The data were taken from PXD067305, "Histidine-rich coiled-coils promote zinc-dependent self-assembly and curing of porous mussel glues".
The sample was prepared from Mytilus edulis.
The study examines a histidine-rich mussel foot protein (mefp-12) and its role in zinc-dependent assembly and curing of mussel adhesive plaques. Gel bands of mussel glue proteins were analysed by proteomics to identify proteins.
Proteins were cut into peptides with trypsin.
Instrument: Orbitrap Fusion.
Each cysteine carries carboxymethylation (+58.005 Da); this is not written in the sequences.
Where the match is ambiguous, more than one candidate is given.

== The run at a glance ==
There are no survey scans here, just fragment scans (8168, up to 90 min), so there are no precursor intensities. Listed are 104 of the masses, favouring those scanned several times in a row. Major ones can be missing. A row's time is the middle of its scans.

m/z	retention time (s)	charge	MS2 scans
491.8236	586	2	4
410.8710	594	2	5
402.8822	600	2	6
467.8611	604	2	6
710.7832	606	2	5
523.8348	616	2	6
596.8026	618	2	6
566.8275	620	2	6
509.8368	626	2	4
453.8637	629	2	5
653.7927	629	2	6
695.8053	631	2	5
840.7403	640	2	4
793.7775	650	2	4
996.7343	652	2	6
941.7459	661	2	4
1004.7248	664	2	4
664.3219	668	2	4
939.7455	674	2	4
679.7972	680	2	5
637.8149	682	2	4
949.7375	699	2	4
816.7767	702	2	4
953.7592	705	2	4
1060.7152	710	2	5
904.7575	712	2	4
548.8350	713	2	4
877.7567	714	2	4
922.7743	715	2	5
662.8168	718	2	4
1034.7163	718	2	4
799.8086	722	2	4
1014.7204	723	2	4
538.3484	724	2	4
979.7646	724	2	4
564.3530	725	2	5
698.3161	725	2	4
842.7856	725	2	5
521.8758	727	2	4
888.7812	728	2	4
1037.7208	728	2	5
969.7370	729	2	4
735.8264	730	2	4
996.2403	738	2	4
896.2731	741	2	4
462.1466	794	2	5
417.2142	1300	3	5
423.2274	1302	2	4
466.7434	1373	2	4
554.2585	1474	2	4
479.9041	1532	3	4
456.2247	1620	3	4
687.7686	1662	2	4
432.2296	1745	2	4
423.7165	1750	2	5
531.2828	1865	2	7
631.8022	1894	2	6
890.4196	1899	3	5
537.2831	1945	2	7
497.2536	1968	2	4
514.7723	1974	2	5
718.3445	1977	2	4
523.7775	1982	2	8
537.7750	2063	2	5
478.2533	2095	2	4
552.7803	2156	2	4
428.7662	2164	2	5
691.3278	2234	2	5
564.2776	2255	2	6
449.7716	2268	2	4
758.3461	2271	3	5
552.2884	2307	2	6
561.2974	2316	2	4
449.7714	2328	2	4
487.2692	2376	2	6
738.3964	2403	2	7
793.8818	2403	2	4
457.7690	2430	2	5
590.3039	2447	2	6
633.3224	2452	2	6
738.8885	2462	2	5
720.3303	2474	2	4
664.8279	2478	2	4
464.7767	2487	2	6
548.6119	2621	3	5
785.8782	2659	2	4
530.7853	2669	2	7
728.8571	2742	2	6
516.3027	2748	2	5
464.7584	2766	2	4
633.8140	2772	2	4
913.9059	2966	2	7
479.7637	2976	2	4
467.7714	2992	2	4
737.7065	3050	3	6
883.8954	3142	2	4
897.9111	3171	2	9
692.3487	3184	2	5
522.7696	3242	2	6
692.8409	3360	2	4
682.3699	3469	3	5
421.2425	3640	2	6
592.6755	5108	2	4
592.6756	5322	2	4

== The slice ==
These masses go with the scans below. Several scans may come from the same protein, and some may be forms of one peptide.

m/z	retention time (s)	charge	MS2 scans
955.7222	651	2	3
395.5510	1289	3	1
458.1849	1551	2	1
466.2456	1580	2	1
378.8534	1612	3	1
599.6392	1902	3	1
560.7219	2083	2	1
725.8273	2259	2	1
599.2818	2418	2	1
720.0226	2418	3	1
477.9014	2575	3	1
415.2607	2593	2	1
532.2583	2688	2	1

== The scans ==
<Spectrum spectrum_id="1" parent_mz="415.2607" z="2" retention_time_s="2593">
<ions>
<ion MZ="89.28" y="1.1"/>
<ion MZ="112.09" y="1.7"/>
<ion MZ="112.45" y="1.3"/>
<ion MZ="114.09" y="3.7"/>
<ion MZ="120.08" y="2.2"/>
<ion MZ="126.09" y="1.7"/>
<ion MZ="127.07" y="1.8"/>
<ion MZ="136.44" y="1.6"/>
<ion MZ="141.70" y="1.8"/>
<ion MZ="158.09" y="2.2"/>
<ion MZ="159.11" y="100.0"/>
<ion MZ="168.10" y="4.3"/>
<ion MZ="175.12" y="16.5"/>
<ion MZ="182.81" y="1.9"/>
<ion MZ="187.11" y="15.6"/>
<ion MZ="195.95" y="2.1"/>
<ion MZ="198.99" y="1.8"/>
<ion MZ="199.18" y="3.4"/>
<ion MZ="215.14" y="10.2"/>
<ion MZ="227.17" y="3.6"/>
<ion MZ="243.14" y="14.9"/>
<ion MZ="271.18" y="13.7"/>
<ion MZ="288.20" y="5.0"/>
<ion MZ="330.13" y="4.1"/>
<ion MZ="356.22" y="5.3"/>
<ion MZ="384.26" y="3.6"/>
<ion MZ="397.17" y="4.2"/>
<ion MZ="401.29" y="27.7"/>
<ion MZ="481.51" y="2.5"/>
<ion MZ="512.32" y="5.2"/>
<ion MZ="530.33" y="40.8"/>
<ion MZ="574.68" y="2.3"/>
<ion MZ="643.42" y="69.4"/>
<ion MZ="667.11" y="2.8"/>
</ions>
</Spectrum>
Identified fragments:
175.12,y1
288.20,y2
401.29,y3
530.33,y4
643.42,y5
187.11,b2
158.09,y1-17
271.18,y2-17
384.26,y3-17
512.32,y4-18
159.11,a2
199.18,internal II-28
215.14,internal IE-28
227.17,internal II
243.14,internal IE
356.22,internal IEI
112.09,imm. R-17
Best match: SVIEIIR (fairly confident, 95%)
Source protein: Glycoside hydrolase family 5 domain-containing protein (MEDL_16535, A0A8S3QZ11)

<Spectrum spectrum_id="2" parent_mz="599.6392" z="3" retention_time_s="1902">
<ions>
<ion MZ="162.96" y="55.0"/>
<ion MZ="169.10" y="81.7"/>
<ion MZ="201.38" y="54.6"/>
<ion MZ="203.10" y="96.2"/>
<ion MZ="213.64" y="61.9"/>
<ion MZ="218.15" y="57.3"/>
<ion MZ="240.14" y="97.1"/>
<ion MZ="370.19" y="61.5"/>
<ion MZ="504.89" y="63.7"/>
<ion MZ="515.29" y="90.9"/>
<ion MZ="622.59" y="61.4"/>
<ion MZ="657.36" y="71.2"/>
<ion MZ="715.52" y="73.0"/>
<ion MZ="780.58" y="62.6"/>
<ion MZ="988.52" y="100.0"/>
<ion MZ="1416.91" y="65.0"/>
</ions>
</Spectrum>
Identified fragments: nothing assigned
Best match: not identified

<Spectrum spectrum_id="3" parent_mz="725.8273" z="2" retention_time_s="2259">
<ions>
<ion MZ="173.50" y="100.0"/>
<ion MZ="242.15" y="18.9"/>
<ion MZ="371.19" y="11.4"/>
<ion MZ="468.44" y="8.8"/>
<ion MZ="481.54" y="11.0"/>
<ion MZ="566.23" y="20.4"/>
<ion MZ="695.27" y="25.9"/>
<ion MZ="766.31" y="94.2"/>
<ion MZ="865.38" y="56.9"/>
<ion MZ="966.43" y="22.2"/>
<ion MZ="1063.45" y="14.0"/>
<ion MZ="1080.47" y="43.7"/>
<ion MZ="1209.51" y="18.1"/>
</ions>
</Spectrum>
Identified fragments:
566.23,y4
695.27,y5
766.31,y6
865.38,y7
966.43,y8
1080.47,y9
1209.51,y10
242.15,b3
371.19,b4
1063.45,y9-17
Best match: AGLENTVAETECR (fairly confident, 95%)

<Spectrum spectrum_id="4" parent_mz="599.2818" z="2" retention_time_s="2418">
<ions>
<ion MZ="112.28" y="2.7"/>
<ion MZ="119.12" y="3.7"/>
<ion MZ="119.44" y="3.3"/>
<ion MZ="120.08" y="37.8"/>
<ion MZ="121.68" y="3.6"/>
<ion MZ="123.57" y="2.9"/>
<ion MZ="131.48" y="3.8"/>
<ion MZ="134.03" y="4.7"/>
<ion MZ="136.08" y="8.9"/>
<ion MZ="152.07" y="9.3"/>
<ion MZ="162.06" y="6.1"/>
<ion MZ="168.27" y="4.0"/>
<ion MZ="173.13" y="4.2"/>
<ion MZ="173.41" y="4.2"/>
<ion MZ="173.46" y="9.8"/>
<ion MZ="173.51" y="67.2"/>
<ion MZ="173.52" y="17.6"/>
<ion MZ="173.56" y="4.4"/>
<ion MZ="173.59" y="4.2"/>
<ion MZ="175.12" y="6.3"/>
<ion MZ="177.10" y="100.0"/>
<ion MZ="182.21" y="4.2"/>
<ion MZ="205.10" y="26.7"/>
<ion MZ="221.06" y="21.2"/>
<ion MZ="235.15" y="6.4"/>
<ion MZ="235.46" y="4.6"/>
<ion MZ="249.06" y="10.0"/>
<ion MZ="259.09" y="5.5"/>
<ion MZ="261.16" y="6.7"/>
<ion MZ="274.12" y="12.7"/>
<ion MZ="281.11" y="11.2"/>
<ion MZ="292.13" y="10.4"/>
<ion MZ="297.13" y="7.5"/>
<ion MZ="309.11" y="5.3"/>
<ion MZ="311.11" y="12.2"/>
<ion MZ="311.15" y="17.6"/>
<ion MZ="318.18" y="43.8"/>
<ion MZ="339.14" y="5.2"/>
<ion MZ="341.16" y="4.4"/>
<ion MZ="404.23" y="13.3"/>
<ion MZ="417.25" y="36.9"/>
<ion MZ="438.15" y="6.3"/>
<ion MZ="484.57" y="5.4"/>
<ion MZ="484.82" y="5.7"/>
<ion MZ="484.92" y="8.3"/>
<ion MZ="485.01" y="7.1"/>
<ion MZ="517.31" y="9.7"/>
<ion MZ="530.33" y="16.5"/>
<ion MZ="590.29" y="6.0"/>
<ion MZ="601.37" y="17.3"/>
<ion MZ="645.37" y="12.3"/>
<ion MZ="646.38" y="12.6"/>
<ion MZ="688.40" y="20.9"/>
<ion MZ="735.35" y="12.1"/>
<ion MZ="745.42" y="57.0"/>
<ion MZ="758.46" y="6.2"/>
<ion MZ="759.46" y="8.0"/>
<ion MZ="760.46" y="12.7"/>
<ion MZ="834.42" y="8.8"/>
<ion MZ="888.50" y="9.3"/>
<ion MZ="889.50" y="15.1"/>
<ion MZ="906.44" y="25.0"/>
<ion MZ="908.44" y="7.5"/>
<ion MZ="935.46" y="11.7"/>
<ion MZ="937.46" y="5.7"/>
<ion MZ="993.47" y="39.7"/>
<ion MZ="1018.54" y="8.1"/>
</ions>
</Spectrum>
Identified fragments:
261.16,y3
318.18,y4
417.25,y5
530.33,y6
601.37,y7
688.40,y8
745.42,y9
906.44,y10
993.47,y11
205.10,b2
292.13,b3
274.12,b3-18
177.10,a2
221.06,internal SC-28
249.06,internal SC
120.08,imm. F
Best match: GFSCGSAIVGGGK (confident, 99%)

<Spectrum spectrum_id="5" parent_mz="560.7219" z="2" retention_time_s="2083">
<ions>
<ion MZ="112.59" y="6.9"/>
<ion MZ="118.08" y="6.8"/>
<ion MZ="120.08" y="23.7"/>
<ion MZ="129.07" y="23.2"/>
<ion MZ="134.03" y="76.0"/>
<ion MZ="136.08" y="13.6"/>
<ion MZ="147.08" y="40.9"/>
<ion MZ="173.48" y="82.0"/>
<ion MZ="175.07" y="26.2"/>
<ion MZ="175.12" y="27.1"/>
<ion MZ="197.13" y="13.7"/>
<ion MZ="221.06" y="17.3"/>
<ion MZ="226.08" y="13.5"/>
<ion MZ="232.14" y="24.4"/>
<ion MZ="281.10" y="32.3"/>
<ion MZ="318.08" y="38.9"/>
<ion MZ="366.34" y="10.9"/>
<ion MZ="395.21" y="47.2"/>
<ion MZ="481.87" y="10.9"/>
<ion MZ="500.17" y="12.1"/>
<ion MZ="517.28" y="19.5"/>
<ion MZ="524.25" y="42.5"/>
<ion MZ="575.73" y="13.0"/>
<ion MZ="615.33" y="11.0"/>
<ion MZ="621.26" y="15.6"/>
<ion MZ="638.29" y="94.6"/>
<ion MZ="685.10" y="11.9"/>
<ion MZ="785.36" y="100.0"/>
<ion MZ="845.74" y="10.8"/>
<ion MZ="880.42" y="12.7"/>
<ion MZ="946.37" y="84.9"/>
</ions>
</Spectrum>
Identified fragments:
175.12,y1
232.14,y2
395.21,y3
524.25,y4
638.29,y5
785.36,y6
946.37,y7
175.07,b2
621.26,y5-17
318.08,b3-18
147.08,a2
120.08,imm. F
136.08,imm. Y
Best match: SSCFNEYGR (confident, 99%)
Source protein: Uncharacterized protein (MEDL_37438, A0A8S3SZZ5)

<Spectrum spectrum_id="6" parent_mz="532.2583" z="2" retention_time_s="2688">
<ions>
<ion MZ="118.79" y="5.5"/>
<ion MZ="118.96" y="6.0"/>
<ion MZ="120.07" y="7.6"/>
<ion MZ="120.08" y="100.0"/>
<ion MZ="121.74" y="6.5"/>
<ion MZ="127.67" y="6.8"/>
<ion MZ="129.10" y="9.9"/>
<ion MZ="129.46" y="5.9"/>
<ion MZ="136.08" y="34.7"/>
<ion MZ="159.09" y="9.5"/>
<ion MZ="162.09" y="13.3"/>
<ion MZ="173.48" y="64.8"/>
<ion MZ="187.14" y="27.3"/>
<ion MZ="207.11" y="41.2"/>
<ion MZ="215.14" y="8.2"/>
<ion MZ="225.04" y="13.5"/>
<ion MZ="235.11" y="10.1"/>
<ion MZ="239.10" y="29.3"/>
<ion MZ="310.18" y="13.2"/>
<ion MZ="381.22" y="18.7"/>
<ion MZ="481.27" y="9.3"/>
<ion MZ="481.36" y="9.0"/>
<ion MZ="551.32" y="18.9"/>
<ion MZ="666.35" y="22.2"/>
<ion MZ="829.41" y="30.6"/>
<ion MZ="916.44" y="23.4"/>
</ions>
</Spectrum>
Identified fragments:
310.18,y2
381.22,y3
551.32,y5
666.35,y6
829.41,y7
916.44,y8
235.11,b2
129.10,y1-18
207.11,a2
120.08,imm. F
136.08,imm. Y
Best match: FSYN[Deamidated]GIAYK (confident, 99%)
Source protein: Uncharacterized protein (MEDL_37434, A0A8S3STJ0)

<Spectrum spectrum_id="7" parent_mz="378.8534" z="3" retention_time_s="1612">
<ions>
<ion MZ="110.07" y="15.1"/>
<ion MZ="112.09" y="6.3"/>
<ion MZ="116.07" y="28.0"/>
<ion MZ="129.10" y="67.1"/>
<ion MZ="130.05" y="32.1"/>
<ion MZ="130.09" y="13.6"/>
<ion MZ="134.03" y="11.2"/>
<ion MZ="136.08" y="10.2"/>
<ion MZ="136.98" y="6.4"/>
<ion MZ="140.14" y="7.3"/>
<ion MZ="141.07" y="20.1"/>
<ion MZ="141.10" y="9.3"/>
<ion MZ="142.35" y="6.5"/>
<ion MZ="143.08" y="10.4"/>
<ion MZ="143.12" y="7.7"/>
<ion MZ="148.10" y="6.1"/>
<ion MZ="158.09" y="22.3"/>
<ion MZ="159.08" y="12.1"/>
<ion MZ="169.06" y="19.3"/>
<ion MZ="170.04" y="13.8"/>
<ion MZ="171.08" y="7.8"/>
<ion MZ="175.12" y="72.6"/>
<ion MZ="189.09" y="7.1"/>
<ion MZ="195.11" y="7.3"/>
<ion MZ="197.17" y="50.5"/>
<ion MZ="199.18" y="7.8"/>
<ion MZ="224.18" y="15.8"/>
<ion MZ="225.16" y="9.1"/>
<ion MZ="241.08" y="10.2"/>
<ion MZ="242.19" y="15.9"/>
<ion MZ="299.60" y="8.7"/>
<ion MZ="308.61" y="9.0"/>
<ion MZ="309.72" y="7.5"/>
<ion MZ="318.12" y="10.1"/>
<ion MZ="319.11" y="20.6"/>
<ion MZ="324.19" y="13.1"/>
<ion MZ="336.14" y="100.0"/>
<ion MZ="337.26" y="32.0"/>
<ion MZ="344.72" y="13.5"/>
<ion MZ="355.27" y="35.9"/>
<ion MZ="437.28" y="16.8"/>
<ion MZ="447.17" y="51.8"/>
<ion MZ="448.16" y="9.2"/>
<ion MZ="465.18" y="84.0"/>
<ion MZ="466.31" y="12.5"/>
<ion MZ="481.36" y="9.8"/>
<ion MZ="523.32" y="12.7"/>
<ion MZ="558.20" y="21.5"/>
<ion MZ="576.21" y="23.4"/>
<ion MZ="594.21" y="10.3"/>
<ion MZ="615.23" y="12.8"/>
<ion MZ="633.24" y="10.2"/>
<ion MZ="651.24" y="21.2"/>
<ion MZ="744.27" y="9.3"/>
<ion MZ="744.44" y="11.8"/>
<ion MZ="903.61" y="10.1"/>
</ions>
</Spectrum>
Identified fragments:
175.12,y1
336.14,y2
465.18,y3
594.21,y4
651.24,y5
242.19,b2
355.27,b3
158.09,y1-17
318.12,y2-18
319.11,y2-17
447.17,y3-18
576.21,y4-18
633.24,y5-18
224.18,b2-18
225.16,b2-17
337.26,b3-18
466.31,b4-18
523.32,b5-18
112.09,imm. R-17
Best match: KLLEGEECR (confident, 99%)
Source protein: Keratin, type II cytoskeletal 2 epidermal (KRT2, P35908, Homo sapiens) (or a close relative), a common contaminant

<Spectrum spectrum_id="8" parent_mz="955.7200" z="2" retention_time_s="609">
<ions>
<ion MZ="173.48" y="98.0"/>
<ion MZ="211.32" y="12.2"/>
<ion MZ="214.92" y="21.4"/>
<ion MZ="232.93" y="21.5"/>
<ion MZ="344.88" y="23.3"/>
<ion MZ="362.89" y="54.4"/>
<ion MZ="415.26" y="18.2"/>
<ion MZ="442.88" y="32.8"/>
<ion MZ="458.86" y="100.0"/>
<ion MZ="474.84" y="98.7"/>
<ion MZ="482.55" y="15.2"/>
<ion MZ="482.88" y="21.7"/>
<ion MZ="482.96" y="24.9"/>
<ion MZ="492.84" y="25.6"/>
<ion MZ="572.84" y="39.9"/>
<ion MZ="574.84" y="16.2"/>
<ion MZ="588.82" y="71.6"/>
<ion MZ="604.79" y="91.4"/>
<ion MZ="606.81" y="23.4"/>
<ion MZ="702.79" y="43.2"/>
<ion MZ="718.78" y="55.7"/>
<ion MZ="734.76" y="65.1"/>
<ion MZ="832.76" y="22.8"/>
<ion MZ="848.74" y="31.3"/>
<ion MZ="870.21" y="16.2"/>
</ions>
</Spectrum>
Identified fragments: nothing assigned
Best match: no reliable match

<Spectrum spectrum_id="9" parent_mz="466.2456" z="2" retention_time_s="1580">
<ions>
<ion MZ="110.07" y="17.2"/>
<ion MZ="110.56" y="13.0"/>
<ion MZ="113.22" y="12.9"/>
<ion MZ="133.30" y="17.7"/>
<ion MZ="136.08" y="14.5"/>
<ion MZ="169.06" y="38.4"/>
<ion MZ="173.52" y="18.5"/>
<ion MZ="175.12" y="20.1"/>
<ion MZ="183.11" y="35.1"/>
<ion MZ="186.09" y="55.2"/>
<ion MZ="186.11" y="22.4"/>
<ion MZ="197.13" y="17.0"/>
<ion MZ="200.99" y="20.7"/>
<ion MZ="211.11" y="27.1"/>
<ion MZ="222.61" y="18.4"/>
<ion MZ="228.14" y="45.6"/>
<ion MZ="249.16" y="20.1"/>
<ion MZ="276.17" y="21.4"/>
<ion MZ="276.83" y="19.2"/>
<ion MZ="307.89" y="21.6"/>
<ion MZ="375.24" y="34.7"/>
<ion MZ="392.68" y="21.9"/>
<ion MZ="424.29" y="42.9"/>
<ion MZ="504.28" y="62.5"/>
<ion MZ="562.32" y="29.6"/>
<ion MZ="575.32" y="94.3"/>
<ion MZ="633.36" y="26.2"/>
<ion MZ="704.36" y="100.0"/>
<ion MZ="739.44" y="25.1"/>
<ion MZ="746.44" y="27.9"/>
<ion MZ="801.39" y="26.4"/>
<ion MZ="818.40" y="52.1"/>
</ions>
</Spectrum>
Identified fragments: nothing assigned
Best match: unknown

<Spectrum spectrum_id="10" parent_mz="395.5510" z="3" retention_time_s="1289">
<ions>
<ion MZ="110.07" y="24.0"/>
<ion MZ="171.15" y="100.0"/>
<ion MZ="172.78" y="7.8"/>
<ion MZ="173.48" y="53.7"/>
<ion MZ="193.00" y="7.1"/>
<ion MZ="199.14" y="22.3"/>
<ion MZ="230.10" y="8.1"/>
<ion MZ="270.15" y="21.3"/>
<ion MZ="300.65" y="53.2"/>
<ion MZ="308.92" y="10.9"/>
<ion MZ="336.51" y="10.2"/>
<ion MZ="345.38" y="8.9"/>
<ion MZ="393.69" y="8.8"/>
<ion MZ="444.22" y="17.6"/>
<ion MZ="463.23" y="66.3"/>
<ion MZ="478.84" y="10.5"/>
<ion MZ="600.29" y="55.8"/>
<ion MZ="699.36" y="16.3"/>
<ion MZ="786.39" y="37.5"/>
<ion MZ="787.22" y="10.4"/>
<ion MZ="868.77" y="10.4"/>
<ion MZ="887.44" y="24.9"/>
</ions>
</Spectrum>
Identified fragments:
463.23,y5
600.29,y6
300.65,y6^2
699.36,y7
786.39,y8
393.69,y8^2
887.44,y9
444.22,y9^2
199.14,b2
171.15,a2
110.07,imm. H
Best match: VVVTSVHGSRSG (confident, 99%)
Source protein: Uncharacterized protein (MEDL_37993, A0A8S3SVQ3)

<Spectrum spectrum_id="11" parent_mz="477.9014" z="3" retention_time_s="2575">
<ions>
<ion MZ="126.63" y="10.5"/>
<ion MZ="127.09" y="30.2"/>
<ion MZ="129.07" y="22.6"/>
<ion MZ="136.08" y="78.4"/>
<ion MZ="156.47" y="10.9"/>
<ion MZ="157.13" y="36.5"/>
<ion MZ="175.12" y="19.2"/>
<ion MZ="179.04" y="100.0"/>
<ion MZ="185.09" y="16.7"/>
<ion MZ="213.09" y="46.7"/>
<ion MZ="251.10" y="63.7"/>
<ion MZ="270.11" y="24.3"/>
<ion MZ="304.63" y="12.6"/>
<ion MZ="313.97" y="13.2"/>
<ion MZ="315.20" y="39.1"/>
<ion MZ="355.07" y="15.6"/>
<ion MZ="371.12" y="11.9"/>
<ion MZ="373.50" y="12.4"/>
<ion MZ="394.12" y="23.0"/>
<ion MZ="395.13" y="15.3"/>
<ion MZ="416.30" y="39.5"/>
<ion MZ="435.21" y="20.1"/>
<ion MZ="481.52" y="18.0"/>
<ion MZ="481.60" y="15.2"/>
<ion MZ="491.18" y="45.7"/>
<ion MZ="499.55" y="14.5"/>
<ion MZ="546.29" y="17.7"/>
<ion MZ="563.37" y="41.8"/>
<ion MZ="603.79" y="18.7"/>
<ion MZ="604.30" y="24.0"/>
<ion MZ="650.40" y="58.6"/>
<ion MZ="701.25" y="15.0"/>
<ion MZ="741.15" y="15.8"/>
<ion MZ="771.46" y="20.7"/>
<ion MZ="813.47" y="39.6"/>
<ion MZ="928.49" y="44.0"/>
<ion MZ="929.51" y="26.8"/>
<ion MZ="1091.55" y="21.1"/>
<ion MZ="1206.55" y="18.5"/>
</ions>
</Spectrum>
Identified fragments:
416.30,y3
563.37,y4
650.40,y5
813.47,y6
928.49,y7
1091.55,y8
546.29,y8^2
603.79,y9^2
435.21,y10^3
129.07,b2
270.11,internal GPD
394.12,internal DYD
491.18,internal PDYD
136.08,imm. Y
604.30,y9^2 isotope
Best match: AGPDYDYSFLRK (confident, 99%)
Source protein: Uncharacterized protein (MEDL_37438, A0A8S3SZZ5)

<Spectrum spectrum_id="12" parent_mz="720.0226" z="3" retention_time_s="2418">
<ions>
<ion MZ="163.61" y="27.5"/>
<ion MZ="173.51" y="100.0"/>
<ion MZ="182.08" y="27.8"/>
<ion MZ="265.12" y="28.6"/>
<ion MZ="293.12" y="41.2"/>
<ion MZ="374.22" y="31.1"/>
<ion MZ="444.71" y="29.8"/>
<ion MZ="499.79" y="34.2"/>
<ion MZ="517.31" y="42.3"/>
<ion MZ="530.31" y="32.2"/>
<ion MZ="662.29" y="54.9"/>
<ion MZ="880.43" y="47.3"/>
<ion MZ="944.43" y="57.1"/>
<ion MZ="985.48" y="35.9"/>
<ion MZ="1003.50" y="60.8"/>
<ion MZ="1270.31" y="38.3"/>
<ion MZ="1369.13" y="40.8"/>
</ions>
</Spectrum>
Identified fragments:
662.29,y6
944.43,y9
1003.50,b13
880.43,y9-64
985.48,b13-18
Best match: GPVGGQGPAGPAGPLGPQGPM[Oxidation]GER via the M+1 peak (tentative, 50%) / GPVGGQGPAGPAGPLGPQGP[Oxidation]MGER via the M+1 peak (doubtful, 5%) / another sequence or form (tentative, 45%)
Same sequence; the site is what is uncertain.
Source protein: Precollagen D (preCol-D, O44367), if the peptide is right

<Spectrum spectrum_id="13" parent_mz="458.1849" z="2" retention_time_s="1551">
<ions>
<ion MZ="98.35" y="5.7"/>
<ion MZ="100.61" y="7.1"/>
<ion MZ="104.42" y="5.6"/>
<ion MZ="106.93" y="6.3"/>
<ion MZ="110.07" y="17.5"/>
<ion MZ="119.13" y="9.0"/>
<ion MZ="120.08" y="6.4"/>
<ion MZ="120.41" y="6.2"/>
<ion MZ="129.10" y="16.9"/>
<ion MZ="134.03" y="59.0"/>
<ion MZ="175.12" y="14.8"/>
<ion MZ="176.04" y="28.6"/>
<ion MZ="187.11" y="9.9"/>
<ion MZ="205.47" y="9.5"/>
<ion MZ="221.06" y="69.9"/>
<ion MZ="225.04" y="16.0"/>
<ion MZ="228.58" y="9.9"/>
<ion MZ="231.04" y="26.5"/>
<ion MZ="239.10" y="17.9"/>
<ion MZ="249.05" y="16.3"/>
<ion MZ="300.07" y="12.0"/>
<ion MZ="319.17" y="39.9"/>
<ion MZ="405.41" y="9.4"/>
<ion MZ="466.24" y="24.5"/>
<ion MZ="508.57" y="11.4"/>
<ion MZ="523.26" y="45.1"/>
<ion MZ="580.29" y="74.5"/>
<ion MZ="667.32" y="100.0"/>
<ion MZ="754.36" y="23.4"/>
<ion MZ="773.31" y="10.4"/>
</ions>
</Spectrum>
Identified fragments:
175.12,y1
319.17,y3
466.24,y4
523.26,y5
580.29,y6
667.32,y7
754.36,y8
249.05,b2
231.04,b2-18
134.03,a1
221.06,a2
120.08,imm. F
Best match: CSSGGFGSR (confident, 99%)

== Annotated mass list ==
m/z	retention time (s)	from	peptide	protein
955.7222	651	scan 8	unassigned	-
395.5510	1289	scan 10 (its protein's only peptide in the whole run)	VVVTSVHGSRSG	Uncharacterized protein (A0A8S3SVQ3) (rests on one peptide)
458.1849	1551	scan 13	CSSGGFGSR	-
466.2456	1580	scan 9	unassigned	-
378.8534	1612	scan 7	KLLEGEECR	KRT2 of Homo sapiens (or a close relative), a contaminant
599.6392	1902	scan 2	unassigned	-
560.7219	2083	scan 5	SSCFNEYGR	Uncharacterized protein (A0A8S3SZZ5)
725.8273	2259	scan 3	AGLENTVAETECR	-
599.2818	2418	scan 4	GFSCGSAIVGGGK	-
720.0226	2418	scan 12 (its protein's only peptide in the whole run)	GPVGGQGPAGPAGPLGPQGPM[Oxidation]GER via the M+1 peak (uncertain)	preCol-D, if the peptide is right (rests on one peptide)
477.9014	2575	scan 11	AGPDYDYSFLRK	Uncharacterized protein (A0A8S3SZZ5)
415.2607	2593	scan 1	SVIEIIR	Glycoside hydrolase family 5 domain-containing protein (A0A8S3QZ11)
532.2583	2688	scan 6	FSYN[Deamidated]GIAYK	Uncharacterized protein (A0A8S3STJ0)

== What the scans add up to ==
- Scans 5 and 11: 2 peptides of Uncharacterized protein (MEDL_37438, A0A8S3SZZ5). These scans cover residues 113-121 and 687-698 of its 844 residues.